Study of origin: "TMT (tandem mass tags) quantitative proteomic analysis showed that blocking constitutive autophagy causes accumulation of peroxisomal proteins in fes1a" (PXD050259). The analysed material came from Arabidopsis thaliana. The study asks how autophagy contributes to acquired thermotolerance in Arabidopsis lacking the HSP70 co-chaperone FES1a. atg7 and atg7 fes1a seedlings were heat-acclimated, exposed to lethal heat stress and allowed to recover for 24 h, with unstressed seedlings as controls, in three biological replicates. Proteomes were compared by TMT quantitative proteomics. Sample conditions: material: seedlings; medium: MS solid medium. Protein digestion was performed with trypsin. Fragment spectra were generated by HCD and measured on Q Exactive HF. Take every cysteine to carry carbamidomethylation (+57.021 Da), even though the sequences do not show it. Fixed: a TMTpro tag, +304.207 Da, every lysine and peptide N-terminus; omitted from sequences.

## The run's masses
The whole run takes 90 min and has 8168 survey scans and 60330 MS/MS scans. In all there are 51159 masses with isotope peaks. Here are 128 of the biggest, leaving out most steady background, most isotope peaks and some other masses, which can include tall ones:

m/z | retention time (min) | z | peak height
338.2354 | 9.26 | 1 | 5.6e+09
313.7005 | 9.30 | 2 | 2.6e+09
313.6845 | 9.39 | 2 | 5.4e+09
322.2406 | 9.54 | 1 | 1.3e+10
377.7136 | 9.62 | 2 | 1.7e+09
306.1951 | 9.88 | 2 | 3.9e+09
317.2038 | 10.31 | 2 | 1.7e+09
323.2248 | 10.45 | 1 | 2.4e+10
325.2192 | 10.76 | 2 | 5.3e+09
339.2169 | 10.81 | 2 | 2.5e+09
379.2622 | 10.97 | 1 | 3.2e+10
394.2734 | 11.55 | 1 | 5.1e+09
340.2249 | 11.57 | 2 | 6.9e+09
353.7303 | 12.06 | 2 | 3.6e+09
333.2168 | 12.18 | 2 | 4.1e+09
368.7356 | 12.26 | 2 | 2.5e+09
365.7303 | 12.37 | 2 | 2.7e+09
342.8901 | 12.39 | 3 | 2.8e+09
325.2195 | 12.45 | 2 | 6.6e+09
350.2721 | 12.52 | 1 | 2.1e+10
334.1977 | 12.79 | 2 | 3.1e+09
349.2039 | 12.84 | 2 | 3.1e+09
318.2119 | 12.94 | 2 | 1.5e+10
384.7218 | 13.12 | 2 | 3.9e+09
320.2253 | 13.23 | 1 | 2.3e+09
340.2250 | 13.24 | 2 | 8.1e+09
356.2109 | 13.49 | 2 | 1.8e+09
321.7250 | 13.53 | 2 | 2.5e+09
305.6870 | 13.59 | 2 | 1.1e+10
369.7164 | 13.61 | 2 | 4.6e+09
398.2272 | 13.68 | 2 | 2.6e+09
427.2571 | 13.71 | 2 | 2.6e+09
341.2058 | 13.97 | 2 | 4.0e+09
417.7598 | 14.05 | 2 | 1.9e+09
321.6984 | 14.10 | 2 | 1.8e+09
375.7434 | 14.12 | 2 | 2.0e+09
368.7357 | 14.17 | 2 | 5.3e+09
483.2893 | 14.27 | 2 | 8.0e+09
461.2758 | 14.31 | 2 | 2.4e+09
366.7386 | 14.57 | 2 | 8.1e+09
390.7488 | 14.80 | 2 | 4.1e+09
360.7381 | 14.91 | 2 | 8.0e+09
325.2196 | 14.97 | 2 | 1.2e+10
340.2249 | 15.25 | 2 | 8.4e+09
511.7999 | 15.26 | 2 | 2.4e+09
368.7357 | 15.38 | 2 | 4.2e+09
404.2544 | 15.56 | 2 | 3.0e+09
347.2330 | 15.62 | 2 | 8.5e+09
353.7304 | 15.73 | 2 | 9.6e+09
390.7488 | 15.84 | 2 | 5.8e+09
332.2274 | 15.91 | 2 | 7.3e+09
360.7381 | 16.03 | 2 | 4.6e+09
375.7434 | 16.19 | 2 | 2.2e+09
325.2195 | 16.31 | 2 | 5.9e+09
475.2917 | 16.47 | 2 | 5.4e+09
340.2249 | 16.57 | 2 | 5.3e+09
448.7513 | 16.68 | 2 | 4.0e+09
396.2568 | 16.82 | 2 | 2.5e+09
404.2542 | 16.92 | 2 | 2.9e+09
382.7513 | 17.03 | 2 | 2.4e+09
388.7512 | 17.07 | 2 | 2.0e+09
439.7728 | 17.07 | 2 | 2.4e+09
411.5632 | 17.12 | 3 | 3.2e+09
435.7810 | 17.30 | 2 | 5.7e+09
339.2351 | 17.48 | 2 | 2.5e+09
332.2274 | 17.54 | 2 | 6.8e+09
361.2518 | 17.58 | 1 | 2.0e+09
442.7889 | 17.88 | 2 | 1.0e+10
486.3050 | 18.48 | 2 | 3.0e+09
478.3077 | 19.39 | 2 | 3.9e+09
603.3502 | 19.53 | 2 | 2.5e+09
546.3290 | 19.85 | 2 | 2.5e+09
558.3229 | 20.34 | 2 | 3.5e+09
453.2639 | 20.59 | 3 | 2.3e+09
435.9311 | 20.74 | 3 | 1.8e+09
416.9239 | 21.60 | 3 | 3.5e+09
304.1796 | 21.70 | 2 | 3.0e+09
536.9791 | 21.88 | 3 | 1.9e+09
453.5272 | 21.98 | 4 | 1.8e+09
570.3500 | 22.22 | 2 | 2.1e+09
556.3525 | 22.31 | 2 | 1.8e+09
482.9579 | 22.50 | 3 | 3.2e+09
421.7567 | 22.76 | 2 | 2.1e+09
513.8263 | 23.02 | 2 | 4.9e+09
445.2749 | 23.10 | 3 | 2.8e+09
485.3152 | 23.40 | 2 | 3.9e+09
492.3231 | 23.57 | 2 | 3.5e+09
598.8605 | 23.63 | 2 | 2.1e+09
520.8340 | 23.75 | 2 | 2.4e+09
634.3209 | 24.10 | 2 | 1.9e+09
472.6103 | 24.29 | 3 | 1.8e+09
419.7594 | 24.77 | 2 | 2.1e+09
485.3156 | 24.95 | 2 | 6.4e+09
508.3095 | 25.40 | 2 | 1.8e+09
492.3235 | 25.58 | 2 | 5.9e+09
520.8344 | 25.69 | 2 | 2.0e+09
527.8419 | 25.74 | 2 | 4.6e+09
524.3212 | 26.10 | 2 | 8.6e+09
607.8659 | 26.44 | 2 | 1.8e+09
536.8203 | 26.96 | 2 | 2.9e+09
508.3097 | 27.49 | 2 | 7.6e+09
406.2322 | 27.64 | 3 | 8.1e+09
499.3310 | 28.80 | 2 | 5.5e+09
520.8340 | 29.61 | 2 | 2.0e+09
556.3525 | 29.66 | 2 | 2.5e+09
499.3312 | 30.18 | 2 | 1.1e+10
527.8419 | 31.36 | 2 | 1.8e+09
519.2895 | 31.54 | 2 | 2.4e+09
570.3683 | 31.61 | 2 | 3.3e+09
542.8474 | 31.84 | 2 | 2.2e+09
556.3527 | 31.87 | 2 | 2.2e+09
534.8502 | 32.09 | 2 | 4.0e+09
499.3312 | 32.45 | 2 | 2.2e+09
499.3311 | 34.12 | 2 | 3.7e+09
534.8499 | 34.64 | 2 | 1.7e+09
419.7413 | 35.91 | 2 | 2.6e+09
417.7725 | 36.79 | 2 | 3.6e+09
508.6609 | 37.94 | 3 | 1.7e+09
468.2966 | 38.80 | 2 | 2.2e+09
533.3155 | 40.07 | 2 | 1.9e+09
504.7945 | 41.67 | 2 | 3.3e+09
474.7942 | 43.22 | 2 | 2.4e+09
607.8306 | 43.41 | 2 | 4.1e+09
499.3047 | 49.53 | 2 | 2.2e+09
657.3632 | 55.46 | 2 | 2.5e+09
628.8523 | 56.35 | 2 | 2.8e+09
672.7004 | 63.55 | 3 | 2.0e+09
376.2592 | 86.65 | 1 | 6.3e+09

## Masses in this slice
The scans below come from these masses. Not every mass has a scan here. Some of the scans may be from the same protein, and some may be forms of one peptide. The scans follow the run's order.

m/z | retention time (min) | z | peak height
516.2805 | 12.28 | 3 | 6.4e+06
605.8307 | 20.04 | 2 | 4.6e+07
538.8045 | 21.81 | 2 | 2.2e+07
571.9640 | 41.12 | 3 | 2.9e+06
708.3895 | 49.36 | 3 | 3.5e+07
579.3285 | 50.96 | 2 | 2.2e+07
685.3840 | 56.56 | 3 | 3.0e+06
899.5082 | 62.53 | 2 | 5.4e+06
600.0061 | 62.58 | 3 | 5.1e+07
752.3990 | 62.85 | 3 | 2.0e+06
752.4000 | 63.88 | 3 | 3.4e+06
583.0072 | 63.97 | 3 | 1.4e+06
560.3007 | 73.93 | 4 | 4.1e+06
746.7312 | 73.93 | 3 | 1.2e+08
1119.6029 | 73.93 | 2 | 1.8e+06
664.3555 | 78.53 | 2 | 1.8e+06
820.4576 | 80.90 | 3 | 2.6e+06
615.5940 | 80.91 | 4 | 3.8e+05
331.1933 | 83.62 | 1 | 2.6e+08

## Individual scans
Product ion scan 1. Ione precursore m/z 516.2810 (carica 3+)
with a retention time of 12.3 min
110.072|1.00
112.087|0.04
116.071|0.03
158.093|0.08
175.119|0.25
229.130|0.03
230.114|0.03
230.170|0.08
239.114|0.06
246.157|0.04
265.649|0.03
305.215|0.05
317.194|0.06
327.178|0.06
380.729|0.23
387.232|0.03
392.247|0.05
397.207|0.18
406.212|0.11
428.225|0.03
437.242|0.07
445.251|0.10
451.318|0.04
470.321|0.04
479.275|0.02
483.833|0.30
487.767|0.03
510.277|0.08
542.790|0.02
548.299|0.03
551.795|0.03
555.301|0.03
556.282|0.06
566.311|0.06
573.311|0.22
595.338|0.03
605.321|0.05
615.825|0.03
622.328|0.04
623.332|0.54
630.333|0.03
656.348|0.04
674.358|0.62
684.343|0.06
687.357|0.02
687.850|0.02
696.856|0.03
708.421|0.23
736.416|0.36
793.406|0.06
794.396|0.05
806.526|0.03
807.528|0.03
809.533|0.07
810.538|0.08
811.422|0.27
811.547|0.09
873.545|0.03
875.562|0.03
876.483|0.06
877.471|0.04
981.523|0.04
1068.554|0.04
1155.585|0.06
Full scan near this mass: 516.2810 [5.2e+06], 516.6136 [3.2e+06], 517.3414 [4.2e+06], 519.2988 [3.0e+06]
Top candidate: SSSGIHTQQAAR
Estimated confidence: confident
Source protein: P-loop containing nucleoside triphosphate hydrolases superfamily protein (At2g01460, F4INB5)
Peaks accounted for:
  175.12 y1 +R
  246.16 y2 +A
  317.19 y3 +A
  445.25 y4 +Q
  573.31 y5 +Q
  674.36 y6 +T
  811.42 y7 +H
  406.21 y7++
  981.52 y9 +GI
  1068.55 y10 +S
  1155.59 y11 +S
  392.25 b1 +S
  479.28 b2 +S
  566.31 b3 +S
  623.33 b4 +G
  736.42 b5 +I
  437.24 b6++ +H
  487.77 b7++ +T
  551.80 b8++ +Q
  615.83 b9++ +Q
  158.09 y1-NH3
  229.13 y2-NH3
  428.23 y4-NH3
  556.28 y5-NH3
  656.35 y6-H2O
  793.41 y7-H2O
  794.40 y7-NH3
  397.21 y7-H2O++
  548.30 b3-H2O
  605.32 b4-H2O
  542.79 b8-H2O++
  595.34 a4
  708.42 a5
  510.28 prec-H2O+++
  230.11 internal TQ
  239.11 internal HT
  110.07 immonium H
  112.09 immonium R-NH3
  305.22 tag ion

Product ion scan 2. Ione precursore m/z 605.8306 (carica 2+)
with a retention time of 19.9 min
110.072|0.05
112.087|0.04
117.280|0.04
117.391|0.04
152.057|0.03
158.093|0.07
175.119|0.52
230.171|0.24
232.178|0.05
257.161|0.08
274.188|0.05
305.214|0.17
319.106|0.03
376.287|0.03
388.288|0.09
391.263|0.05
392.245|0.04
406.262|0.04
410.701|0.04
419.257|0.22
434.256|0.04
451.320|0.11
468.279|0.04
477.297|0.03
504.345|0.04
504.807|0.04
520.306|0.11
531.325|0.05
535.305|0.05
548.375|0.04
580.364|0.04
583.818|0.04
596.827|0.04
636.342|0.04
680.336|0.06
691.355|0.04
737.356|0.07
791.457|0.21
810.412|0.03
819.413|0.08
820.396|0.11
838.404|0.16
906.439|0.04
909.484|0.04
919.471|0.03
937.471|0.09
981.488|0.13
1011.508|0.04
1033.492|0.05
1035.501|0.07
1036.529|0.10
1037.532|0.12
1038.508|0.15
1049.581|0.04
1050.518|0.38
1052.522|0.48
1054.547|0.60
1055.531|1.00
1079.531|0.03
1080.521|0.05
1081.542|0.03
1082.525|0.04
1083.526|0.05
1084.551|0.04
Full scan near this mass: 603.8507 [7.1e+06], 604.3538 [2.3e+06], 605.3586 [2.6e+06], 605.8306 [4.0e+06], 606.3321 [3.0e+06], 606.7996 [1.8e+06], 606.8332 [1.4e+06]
Top candidate: SGACGTVVR
Estimated confidence: confident
Source protein: 4-coumarate--CoA ligase 1 (4CL1, Q42524) (or a close relative)
Peaks accounted for:
  175.12 y1 +R
  274.19 y2 +V
  531.33 y5 +GTV
  691.36 y6 +C
  819.41 y8 +GA
  392.25 b1 +S
  520.31 b3 +GA
  680.34 b4 +C
  737.36 b5 +G
  838.40 b6 +T
  937.47 b7 +V
  158.09 y1-NH3
  257.16 y2-NH3
  820.40 b6-H2O
  919.47 b7-H2O
  810.41 a6
  909.48 a7
  596.83 prec-H2O++
  319.11 internal CGT
  112.09 immonium R-NH3
  305.21 tag ion

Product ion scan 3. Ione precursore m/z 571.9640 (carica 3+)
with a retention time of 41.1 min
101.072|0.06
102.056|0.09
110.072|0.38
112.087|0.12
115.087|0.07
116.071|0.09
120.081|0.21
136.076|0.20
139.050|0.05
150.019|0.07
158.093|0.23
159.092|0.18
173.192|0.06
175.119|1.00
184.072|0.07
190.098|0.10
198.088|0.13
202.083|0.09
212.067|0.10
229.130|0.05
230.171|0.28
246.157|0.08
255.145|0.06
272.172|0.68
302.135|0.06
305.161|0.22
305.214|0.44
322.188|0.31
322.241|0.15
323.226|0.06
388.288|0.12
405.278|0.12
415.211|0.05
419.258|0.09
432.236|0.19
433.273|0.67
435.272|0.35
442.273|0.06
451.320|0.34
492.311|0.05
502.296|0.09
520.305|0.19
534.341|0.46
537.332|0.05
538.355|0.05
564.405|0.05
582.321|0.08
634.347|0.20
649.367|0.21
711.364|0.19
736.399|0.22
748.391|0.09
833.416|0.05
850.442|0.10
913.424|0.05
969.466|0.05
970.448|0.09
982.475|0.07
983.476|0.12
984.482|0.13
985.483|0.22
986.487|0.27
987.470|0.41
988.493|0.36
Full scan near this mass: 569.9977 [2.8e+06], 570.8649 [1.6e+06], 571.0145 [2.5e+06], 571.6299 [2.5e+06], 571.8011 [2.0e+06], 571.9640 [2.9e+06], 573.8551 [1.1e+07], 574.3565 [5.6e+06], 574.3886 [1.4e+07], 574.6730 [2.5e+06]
Top candidate: QSNNNNSDVIFR selected as M+2
Estimated confidence: confident
Source protein: 4-coumarate--CoA ligase 1 (4CL1, Q42524)
Peaks accounted for:
  175.12 y1 +R
  322.19 y2 +F
  435.27 y3 +I
  534.34 y4 +V
  649.37 y5 +D
  736.40 y6 +S
  850.44 y7 +N
  433.27 b1 +Q
  520.31 b2 +S
  634.35 b3 +N
  748.39 b4 +N
  158.09 y1-NH3
  305.16 y2-NH3
  833.42 y7-NH3
  502.30 b2-H2O
  405.28 a1
  492.31 a2
  184.07 internal SN-H2O
  202.08 internal SN
  302.14 internal SDV
  101.07 immonium Q
  112.09 immonium R-NH3
  120.08 immonium F
  305.21 tag ion

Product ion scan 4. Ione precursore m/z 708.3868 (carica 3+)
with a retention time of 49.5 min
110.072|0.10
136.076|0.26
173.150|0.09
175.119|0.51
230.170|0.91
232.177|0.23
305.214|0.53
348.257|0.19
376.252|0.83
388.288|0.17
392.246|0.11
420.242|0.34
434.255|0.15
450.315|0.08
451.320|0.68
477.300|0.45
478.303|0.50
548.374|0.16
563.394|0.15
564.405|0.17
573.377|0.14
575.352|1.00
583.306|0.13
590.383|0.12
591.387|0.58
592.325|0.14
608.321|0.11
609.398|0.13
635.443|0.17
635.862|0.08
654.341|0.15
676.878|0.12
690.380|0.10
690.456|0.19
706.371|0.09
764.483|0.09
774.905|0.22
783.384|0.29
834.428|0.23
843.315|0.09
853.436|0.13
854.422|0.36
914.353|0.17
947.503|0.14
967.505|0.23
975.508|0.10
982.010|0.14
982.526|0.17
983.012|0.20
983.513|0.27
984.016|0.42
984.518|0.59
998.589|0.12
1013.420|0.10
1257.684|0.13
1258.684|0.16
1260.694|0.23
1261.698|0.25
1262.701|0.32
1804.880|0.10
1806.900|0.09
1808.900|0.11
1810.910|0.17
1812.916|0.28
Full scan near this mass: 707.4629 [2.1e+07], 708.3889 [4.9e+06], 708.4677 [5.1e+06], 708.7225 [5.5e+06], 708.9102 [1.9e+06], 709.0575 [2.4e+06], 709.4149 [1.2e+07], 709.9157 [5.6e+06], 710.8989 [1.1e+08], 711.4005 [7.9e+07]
Top candidate: SSETEKYDLSSIR
Estimated confidence: confident
Source protein: 4-coumarate--CoA ligase 1 (4CL1, Q42524)
Peaks accounted for:
  175.12 y1 +R
  575.35 y5
  690.38 y6 +D
  853.44 y7 +Y
  392.25 b1 +S
  608.32 b3 +SE
  635.86 b6++ +TEK
  774.91 b8++ +YD
  136.08 immonium Y
  305.21 tag ion

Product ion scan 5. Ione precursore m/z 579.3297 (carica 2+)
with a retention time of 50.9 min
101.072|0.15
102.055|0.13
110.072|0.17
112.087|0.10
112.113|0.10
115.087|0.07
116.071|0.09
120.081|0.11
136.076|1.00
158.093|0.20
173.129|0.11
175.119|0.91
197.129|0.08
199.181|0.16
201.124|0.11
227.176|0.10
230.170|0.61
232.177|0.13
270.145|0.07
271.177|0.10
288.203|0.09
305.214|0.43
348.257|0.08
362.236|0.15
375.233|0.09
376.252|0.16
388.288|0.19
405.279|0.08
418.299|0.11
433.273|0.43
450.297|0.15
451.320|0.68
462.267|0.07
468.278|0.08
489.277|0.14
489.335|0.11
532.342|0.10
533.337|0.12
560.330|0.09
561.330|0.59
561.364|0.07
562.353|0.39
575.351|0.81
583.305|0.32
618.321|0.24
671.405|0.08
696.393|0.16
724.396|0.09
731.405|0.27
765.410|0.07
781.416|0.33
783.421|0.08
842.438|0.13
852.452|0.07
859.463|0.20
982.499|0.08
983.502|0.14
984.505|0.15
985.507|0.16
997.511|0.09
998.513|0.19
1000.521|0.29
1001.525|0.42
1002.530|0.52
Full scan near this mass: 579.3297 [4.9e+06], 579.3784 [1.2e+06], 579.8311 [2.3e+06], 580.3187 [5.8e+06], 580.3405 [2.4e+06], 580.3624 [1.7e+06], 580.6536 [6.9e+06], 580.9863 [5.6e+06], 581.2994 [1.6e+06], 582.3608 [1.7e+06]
Top candidate: YDLSSIR
Estimated confidence: fairly confident
Source protein: 4-coumarate--CoA ligase 1 (4CL1, Q42524)
Peaks accounted for:
  175.12 y1 +R
  288.20 y2 +I
  375.23 y3 +S
  462.27 y4 +S
  575.35 y5 +L
  468.28 b1 +Y
  583.31 b2 +D
  696.39 b3 +L
  783.42 b4 +S
  158.09 y1-NH3
  271.18 y2-NH3
  765.41 b4-H2O
  112.09 immonium R-NH3
  136.08 immonium Y
  305.21 tag ion
Probable second peptide in the scan: GAQYGVQLENTVR, charge 3, m/z 580.32; its peaks: b2 433.27, y4 489.28, b3 561.33, y5 618.32, b4 724.40, y6 731.41, b5 781.42, y7 859.46

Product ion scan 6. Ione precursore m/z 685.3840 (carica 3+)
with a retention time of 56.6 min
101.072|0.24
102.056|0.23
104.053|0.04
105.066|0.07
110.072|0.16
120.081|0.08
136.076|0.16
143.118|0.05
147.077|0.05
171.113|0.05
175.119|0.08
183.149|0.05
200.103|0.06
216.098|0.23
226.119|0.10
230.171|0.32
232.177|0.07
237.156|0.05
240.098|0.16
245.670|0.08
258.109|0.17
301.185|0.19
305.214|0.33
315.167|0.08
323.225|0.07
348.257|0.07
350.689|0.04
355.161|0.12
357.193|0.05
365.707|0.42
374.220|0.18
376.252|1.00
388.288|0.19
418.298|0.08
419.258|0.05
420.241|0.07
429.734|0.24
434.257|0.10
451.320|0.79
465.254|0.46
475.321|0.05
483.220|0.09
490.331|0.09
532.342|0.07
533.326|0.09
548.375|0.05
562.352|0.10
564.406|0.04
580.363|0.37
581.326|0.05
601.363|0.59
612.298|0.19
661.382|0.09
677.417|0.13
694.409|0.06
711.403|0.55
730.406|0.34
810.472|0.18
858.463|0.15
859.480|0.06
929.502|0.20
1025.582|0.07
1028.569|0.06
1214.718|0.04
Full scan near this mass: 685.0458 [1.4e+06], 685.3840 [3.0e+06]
Top candidate: APQEQAVSQVMEK selected as M+1
Estimated confidence: confident
Source protein: 4-coumarate--CoA ligase 1 (4CL1, Q42524)
Peaks accounted for:
  451.32 y1 +K
  580.36 y2 +E
  711.40 y3 +M
  810.47 y4 +V
  376.25 b1 +A
  601.36 b3 +PQ
  730.41 b4 +E
  858.46 b5 +Q
  929.50 b6 +A
  1028.57 b7 +V
  562.35 y2-H2O
  348.26 a1
  143.12 internal AV-CO
  171.11 internal AV
  200.10 internal QA
  216.10 internal SQ
  226.12 internal PQ
  240.10 internal QE-H2O
  258.11 internal QE
  315.17 internal VSQ
  355.16 internal PQE
  483.22 internal PQEQ
  101.07 immonium Q
  102.06 immonium E
  104.05 immonium M
  305.21 tag ion

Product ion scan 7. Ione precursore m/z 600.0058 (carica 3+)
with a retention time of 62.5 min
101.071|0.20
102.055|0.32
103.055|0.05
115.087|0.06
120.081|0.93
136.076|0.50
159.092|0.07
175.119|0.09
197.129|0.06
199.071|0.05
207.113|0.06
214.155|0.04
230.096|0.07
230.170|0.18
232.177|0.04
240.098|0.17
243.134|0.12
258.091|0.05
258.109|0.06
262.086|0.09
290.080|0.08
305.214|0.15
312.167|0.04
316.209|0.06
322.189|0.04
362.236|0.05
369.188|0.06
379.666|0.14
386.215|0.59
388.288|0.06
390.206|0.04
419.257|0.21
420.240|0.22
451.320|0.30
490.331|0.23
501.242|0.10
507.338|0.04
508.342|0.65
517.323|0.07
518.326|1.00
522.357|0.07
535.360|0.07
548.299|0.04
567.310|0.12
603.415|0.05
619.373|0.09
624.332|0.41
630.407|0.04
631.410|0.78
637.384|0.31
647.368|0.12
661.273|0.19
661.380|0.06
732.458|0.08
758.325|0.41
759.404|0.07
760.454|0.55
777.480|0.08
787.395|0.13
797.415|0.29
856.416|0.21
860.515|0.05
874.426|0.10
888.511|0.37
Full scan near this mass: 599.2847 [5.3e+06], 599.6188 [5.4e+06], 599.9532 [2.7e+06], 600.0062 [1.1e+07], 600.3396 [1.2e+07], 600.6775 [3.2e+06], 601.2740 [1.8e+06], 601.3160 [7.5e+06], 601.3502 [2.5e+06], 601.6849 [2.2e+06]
Top candidate: GGVLEQICEGK
Estimated confidence: confident
Source protein: Glyoxylate/succinic semialdehyde reductase 1 (GLYR1, Q9LSV0)
Peaks accounted for:
  451.32 y1 +K
  508.34 y2 +G
  637.38 y3 +E
  797.42 y4 +C
  362.24 b1 +G
  419.26 b2 +G
  518.33 b3 +V
  631.41 b4 +L
  760.45 b5 +E
  888.51 b6 +Q
  619.37 y3-H2O
  390.21 y4-H2O++
  490.33 a3
  603.42 a4
  732.46 a5
  860.52 a6
  240.10 internal EQ-H2O
  243.13 internal LE
  258.11 internal EQ
  262.09 internal CE-CO
  290.08 internal CE
  101.07 immonium Q
  102.06 immonium E
  305.21 tag ion

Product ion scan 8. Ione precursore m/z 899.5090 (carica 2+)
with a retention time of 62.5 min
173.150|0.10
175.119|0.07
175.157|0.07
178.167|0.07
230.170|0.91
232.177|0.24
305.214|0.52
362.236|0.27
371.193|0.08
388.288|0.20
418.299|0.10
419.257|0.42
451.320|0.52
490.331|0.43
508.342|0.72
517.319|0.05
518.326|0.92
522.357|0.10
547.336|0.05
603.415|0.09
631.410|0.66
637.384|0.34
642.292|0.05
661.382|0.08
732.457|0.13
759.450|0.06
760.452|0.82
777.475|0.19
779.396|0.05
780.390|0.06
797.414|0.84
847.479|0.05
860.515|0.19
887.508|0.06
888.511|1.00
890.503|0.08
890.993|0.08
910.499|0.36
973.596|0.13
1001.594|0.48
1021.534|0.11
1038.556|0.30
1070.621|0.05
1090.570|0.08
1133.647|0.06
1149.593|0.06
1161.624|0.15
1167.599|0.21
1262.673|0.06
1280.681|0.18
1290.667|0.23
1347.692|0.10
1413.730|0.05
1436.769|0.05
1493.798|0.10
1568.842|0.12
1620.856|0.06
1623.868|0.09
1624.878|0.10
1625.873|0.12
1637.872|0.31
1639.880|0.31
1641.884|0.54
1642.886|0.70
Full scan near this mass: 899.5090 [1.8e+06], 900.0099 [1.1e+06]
The same neutral mass as scan 7, at another charge and at about the same time. The peaks in common include scan 7's b3, b4, b5, b6, y1, y2, y3 and y4.
Top candidate: GGVLEQICEGK
Estimated confidence: confident
Source protein: Glyoxylate/succinic semialdehyde reductase 1 (GLYR1, Q9LSV0)
Peaks accounted for:
  451.32 y1 +K
  508.34 y2 +G
  637.38 y3 +E
  797.41 y4 +C
  910.50 y5 +I
  1038.56 y6 +Q
  1167.60 y7 +E
  1280.68 y8 +L
  1436.77 y10 +GV
  362.24 b1 +G
  419.26 b2 +G
  518.33 b3 +V
  631.41 b4 +L
  760.45 b5 +E
  888.51 b6 +Q
  1001.59 b7 +I
  1161.62 b8 +C
  1290.67 b9 +E
  1347.69 b10 +G
  779.40 y4-H2O
  780.39 y4-NH3
  1021.53 y6-NH3
  1149.59 y7-H2O
  1262.67 y8-H2O
  490.33 a3
  603.42 a4
  732.46 a5
  860.52 a6
  973.60 a7
  890.50 prec-H2O++
  890.99 prec-NH3++
  371.19 internal LEQ
  305.21 tag ion

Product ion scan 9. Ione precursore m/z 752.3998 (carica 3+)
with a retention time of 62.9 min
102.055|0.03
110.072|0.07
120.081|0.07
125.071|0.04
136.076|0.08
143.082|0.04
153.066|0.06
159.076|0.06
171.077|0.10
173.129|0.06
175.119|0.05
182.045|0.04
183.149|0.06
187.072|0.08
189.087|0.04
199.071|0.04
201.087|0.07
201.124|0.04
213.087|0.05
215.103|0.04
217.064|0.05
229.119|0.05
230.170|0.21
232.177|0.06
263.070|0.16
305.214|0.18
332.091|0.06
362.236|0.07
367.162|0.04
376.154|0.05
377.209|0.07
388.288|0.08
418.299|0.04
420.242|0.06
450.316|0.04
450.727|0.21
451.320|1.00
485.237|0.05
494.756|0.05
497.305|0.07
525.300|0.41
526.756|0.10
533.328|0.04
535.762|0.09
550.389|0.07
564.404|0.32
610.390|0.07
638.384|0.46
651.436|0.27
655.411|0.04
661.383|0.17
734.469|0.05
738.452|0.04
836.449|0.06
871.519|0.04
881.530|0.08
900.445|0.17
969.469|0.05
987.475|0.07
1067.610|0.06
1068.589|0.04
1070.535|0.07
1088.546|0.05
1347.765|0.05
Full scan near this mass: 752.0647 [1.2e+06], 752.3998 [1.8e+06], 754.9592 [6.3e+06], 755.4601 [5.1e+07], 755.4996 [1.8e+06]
Top candidate: GYIDM(ox)STVDAETSLK selected as M+1
Estimated confidence: confident
Source protein: Glyoxylate/succinic semialdehyde reductase 1 (GLYR1, Q9LSV0)
Peaks accounted for:
  451.32 y1 +K
  564.40 y2 +L
  651.44 y3 +S
  881.53 y5 +ET
  362.24 b1 +G
  525.30 b2 +Y
  638.38 b3 +I
  900.45 b5 +DM(ox)
  987.48 b6 +S
  734.47 y4-H2O
  836.45 b5-CH4SO
  969.47 b6-H2O
  497.31 a2
  610.39 a3
  159.08 internal DA-CO
  171.08 internal ST-H2O
  173.13 internal TV-CO
  187.07 internal DA
  189.09 internal ST
  201.09 internal AE
  201.12 internal TV
  215.10 internal VD
  229.12 internal ID
  263.07 internal DM(ox)
  376.15 internal IDM(ox)
  102.06 immonium E
  136.08 immonium Y
  305.21 tag ion

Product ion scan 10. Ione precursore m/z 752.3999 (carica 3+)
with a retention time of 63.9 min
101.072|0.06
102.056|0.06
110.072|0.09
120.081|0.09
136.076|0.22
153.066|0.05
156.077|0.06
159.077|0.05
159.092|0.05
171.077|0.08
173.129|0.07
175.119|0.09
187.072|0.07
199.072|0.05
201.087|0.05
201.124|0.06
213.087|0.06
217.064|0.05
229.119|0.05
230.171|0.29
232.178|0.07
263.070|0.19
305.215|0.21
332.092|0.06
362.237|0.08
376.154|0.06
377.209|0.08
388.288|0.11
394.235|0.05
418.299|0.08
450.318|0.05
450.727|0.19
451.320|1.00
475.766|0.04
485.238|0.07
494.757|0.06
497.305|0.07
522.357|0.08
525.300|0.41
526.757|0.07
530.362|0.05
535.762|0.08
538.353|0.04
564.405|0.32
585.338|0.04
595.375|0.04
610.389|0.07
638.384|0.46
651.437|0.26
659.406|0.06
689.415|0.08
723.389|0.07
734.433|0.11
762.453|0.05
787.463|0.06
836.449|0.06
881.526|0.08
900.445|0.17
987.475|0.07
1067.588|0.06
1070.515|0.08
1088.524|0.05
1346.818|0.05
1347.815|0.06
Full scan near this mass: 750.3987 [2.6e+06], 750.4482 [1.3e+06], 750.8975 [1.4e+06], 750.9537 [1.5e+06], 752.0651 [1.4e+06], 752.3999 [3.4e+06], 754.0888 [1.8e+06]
Top candidate: GYIDM(ox)STVDAETSLK selected as M+1
Estimated confidence: confident
Source protein: Glyoxylate/succinic semialdehyde reductase 1 (GLYR1, Q9LSV0)
Peaks accounted for:
  451.32 y1 +K
  564.41 y2 +L
  651.44 y3 +S
  881.53 y5 +ET
  1067.59 y7 +DA
  362.24 b1 +G
  525.30 b2 +Y
  638.38 b3 +I
  900.45 b5 +DM(ox)
  987.48 b6 +S
  1088.52 b7 +T
  836.45 b5-CH4SO
  1070.52 b7-H2O
  497.31 a2
  610.39 a3
  159.08 internal DA-CO
  173.13 internal TV-CO
  187.07 internal DA
  201.09 internal AE
  201.12 internal TV
  229.12 internal ID
  263.07 internal DM(ox)
  376.15 internal IDM(ox)
  102.06 immonium E
  136.08 immonium Y
  305.22 tag ion

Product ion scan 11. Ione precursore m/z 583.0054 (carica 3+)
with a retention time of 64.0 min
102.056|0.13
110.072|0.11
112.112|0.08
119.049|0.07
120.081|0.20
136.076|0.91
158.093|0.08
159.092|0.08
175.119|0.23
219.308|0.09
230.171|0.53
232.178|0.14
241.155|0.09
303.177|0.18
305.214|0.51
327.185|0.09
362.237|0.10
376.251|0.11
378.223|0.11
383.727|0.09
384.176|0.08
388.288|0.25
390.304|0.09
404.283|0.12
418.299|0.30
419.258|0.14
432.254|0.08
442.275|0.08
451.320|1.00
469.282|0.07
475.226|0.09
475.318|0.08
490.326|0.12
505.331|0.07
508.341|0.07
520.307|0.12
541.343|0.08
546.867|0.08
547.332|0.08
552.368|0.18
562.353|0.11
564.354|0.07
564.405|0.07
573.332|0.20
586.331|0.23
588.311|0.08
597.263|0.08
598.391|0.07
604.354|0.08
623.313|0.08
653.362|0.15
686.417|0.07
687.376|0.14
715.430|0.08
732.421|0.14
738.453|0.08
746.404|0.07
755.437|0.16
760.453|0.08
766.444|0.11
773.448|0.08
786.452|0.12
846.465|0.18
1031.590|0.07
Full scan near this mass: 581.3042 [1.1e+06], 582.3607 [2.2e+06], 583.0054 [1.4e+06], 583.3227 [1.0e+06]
Top candidate: IEGQNLVVLGDGAR selected as M+2
Estimated confidence: confident
Source protein: NDR1/HIN1-like protein 2 (NHL2, Q9SRN1)
Peaks accounted for:
  175.12 y1 +R
  303.18 y3 +GA
  475.23 y5 +GD
  588.31 y6 +L
  687.38 y7 +V
  786.45 y8 +V
  418.30 b1 +I
  732.42 b4 +EGQ
  846.47 b5 +N
  158.09 y1-NH3
  390.30 a1
  102.06 immonium E
  305.21 tag ion

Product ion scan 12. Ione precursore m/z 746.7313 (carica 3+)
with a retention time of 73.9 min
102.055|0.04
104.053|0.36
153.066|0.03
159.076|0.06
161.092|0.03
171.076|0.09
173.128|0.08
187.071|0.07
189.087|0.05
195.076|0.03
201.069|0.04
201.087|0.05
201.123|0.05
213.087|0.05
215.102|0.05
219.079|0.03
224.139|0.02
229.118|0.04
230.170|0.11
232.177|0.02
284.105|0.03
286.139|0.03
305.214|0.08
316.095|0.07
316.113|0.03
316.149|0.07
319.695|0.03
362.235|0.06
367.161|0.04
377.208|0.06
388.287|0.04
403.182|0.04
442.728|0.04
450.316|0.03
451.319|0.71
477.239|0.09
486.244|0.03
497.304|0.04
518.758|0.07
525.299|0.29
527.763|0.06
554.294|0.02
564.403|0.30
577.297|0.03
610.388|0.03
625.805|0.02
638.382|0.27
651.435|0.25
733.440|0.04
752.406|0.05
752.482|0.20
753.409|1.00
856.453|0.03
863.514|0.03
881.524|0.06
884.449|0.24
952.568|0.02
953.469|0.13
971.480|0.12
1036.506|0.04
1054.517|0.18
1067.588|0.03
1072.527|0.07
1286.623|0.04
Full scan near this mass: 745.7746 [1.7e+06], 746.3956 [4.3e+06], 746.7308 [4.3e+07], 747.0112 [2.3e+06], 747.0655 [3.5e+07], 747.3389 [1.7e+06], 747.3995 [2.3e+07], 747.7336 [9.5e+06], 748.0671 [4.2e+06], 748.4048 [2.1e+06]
Top candidate: GYIDMSTVDAETSLK
Estimated confidence: confident
Source protein: Glyoxylate/succinic semialdehyde reductase 1 (GLYR1, Q9LSV0)
Peaks accounted for:
  451.32 y1 +K
  564.40 y2 +L
  651.44 y3 +S
  752.48 y4 +T
  881.52 y5 +E
  952.57 y6 +A
  1067.59 y7 +D
  362.24 b1 +G
  525.30 b2 +Y
  638.38 b3 +I
  753.41 b4 +D
  884.45 b5 +M
  971.48 b6 +S
  1072.53 b7 +T
  1286.62 b9 +VD
  863.51 y5-H2O
  953.47 b6-H2O
  1054.52 b7-H2O
  497.30 a2
  610.39 a3
  856.45 a5
  159.08 internal DA-CO
  161.09 internal ST-CO
  171.08 internal ST-H2O
  173.13 internal TV-CO
  187.07 internal DA
  189.09 internal ST
  201.07 internal MS-H2O
  201.09 internal AE
  201.12 internal TV
  215.10 internal VD
  219.08 internal MS
  229.12 internal ID
  286.14 internal VDA
  316.11 internal DAE
  316.15 internal TVD
  403.18 internal STVD
  102.06 immonium E
  104.05 immonium M
  305.21 tag ion

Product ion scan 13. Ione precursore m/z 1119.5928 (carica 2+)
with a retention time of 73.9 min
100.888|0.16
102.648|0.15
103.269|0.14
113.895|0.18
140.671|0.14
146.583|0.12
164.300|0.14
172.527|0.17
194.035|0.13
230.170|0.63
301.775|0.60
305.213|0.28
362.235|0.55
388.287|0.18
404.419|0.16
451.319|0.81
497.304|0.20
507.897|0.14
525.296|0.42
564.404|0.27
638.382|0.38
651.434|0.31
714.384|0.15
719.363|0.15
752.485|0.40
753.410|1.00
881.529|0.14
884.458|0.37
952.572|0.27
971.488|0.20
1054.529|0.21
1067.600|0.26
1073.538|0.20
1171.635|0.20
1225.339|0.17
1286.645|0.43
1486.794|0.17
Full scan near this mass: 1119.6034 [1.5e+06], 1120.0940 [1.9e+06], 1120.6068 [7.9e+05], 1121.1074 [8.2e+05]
Same neutral mass as scan 12, in a different charge state and at about the same time. The peaks in common include that scan's b9, y1, y2, y3, y4, y5, y6 and y7.
Top candidate: GYIDMSTVDAETSLK
Estimated confidence: confident
Source protein: Glyoxylate/succinic semialdehyde reductase 1 (GLYR1, Q9LSV0)
Peaks accounted for:
  451.32 y1 +K
  564.40 y2 +L
  651.43 y3 +S
  752.49 y4 +T
  881.53 y5 +E
  952.57 y6 +A
  1067.60 y7 +D
  362.24 b1 +G
  525.30 b2 +Y
  638.38 b3 +I
  753.41 b4 +D
  884.46 b5 +M
  971.49 b6 +S
  1286.65 b9 +TVD
  1054.53 b7-H2O
  497.30 a2
  305.21 tag ion

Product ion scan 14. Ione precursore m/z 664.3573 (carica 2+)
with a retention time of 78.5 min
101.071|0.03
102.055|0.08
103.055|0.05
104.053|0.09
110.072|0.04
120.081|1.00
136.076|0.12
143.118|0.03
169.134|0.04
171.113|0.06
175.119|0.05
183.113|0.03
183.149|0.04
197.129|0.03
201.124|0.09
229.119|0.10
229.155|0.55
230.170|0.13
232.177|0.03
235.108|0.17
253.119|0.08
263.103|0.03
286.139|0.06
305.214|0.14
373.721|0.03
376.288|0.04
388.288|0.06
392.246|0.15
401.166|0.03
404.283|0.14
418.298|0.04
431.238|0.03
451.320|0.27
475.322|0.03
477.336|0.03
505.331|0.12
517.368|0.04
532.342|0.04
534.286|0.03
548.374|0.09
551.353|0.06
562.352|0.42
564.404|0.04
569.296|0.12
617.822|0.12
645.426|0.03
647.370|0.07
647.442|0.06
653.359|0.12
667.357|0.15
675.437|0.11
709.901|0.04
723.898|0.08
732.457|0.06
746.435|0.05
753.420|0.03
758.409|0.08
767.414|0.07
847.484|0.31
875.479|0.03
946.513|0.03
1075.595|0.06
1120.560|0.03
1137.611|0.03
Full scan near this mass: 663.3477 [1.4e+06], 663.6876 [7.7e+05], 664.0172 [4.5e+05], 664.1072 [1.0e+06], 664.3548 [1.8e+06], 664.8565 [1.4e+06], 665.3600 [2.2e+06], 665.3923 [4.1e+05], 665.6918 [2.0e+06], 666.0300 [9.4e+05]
Top candidate: SLGLGDLDFS
Estimated confidence: confident
Source protein: Glyoxylate/succinic semialdehyde reductase 1 (GLYR1, Q9LSV0)
Peaks accounted for:
  253.12 y2 +FS
  392.25 b1 +S
  505.33 b2 +L
  562.35 b3 +G
  675.44 b4 +L
  732.46 b5 +G
  847.48 b6 +D
  1075.60 b8 +LD
  235.11 y2-H2O
  477.34 a2
  647.44 a4
  286.14 internal LGD
  401.17 internal GDLD
  120.08 immonium F
  305.21 tag ion

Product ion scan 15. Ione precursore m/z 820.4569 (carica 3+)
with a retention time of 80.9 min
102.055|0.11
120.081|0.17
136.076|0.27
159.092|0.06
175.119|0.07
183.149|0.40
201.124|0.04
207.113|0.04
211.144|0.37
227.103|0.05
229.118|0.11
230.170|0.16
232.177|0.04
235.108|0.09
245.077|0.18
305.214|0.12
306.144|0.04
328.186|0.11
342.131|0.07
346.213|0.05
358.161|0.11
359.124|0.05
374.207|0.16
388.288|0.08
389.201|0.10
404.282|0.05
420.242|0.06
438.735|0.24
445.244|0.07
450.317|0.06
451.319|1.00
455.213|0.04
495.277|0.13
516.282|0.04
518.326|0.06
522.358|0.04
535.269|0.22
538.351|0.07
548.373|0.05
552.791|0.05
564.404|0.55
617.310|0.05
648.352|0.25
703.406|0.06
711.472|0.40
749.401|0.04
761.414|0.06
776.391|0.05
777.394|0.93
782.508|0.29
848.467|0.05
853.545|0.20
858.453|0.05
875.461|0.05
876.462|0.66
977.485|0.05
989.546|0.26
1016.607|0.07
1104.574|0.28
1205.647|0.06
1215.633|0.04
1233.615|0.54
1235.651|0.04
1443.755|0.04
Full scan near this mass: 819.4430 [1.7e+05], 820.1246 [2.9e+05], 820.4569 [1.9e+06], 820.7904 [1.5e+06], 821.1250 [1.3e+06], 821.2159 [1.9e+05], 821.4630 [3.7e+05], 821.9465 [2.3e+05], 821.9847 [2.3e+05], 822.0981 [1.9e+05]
Top candidate: DDIEVLDEPLYAAFLK
Estimated confidence: confident
Source protein: Branched-chain-amino-acid aminotransferase-like protein 2 (At5g27410, Q9ASR4)
Peaks accounted for:
  451.32 y1 +K
  564.40 y2 +L
  711.47 y3 +F
  782.51 y4 +A
  853.55 y5 +A
  1016.61 y6 +Y
  420.24 b1 +D
  535.27 b2 +D
  648.35 b3 +I
  777.39 b4 +E
  876.46 b5 +V
  989.55 b6 +L
  1104.57 b7 +D
  1233.62 b8 +E
  1443.76 b10 +PL
  858.45 b5-H2O
  749.40 a4
  848.47 a5
  183.15 internal PL-CO
  201.12 internal DI-CO
  207.11 internal YA-CO
  211.14 internal PL
  227.10 internal EP
  229.12 internal DI
  235.11 internal YA
  245.08 internal DE
  306.14 internal YAA
  328.19 internal VLD
  342.13 internal DEP
  358.16 internal DIE
  374.21 internal PLY
  445.24 internal PLYA
  455.21 internal LDEP
  516.28 internal PLYAA
  102.06 immonium E
  120.08 immonium F
  136.08 immonium Y
  305.21 tag ion

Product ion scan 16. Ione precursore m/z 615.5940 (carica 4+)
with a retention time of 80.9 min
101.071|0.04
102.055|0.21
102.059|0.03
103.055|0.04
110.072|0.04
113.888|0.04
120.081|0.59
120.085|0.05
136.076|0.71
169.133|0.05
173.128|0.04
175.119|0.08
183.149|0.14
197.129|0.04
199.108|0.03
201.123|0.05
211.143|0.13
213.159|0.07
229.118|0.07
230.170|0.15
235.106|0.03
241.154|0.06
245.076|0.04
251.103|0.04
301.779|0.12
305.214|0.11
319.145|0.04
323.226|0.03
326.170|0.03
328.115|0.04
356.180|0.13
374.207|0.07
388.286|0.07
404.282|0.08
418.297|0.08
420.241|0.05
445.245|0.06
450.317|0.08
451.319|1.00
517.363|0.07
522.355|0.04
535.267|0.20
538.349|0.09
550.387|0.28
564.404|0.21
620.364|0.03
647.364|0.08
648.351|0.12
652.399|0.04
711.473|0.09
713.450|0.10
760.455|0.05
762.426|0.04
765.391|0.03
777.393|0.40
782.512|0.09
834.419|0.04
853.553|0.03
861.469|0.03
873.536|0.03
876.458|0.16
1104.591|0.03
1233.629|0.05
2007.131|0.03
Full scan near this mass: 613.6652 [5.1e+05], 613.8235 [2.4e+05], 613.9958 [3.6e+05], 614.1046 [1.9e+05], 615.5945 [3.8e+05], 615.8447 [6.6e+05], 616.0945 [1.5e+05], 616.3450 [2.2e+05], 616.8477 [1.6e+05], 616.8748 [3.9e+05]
The same neutral mass as scan 15, in a different charge state and at about the same time. The peaks in common include that scan's b5, b7, b8, y1, y2, y3, y4 and y5.
Top candidate: DDIEVLDEPLYAAFLK
Estimated confidence: confident
Source protein: Branched-chain-amino-acid aminotransferase-like protein 2 (At5g27410, Q9ASR4)
Peaks accounted for:
  451.32 y1 +K
  564.40 y2 +L
  711.47 y3 +F
  782.51 y4 +A
  853.55 y5 +A
  420.24 b1 +D
  535.27 b2 +D
  648.35 b3 +I
  777.39 b4 +E
  876.46 b5 +V
  1104.59 b7 +LD
  1233.63 b8 +E
  620.36 a3
  183.15 internal PL-CO
  201.12 internal DI-CO
  211.14 internal PL
  213.16 internal VL
  229.12 internal DI
  235.11 internal YA
  245.08 internal DE
  374.21 internal PLY
  445.25 internal PLYA
  102.06 immonium E
  120.08 immonium F
  136.08 immonium Y
  305.21 tag ion

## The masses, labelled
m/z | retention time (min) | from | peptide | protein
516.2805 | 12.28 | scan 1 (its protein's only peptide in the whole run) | SSSGIHTQQAAR | P-loop containing nucleoside triphosphate hydrolases superfamily protein (F4INB5) (rests on one peptide)
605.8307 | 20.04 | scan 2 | SGACGTVVR | 4CL1 (or a close relative)
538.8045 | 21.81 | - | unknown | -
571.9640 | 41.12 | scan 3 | QSNNNNSDVIFR selected as M+2 | 4CL1
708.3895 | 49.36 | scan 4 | SSETEKYDLSSIR | 4CL1
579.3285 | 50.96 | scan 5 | YDLSSIR | 4CL1
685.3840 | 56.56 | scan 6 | APQEQAVSQVMEK selected as M+1 | 4CL1
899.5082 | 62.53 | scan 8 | GGVLEQICEGK | GLYR1
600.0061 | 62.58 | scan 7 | GGVLEQICEGK | GLYR1
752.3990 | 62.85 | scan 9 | GYIDM(ox)STVDAETSLK selected as M+1 | GLYR1
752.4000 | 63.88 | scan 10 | GYIDM(ox)STVDAETSLK selected as M+1 | GLYR1
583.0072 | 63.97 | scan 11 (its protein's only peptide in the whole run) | IEGQNLVVLGDGAR selected as M+2 | NHL2 (rests on one peptide)
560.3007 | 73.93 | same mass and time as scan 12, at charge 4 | GYIDMSTVDAETSLK | GLYR1
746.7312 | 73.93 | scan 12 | GYIDMSTVDAETSLK | GLYR1
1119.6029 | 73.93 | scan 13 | GYIDMSTVDAETSLK | GLYR1
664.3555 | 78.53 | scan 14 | SLGLGDLDFS | GLYR1
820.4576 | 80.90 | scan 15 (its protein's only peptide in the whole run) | DDIEVLDEPLYAAFLK | At5g27410 (rests on one peptide)
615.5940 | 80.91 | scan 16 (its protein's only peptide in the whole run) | DDIEVLDEPLYAAFLK | At5g27410 (rests on one peptide)
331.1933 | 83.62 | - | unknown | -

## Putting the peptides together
- Scans 2, 3, 4, 5 and 6: 5 peptides of 4-coumarate--CoA ligase 1 (4CL1, Q42524). These scans cover residues 2-26, 312-324 and 378-386 of its 561 residues. 1 of the peptides could also come from a close relative.
- Scans 7, 8, 9, 10, 12, 13 and 14: 3 peptides of Glyoxylate/succinic semialdehyde reductase 1 (GLYR1, Q9LSV0). These scans cover residues 78-103 and 269-278 of its 289 residues.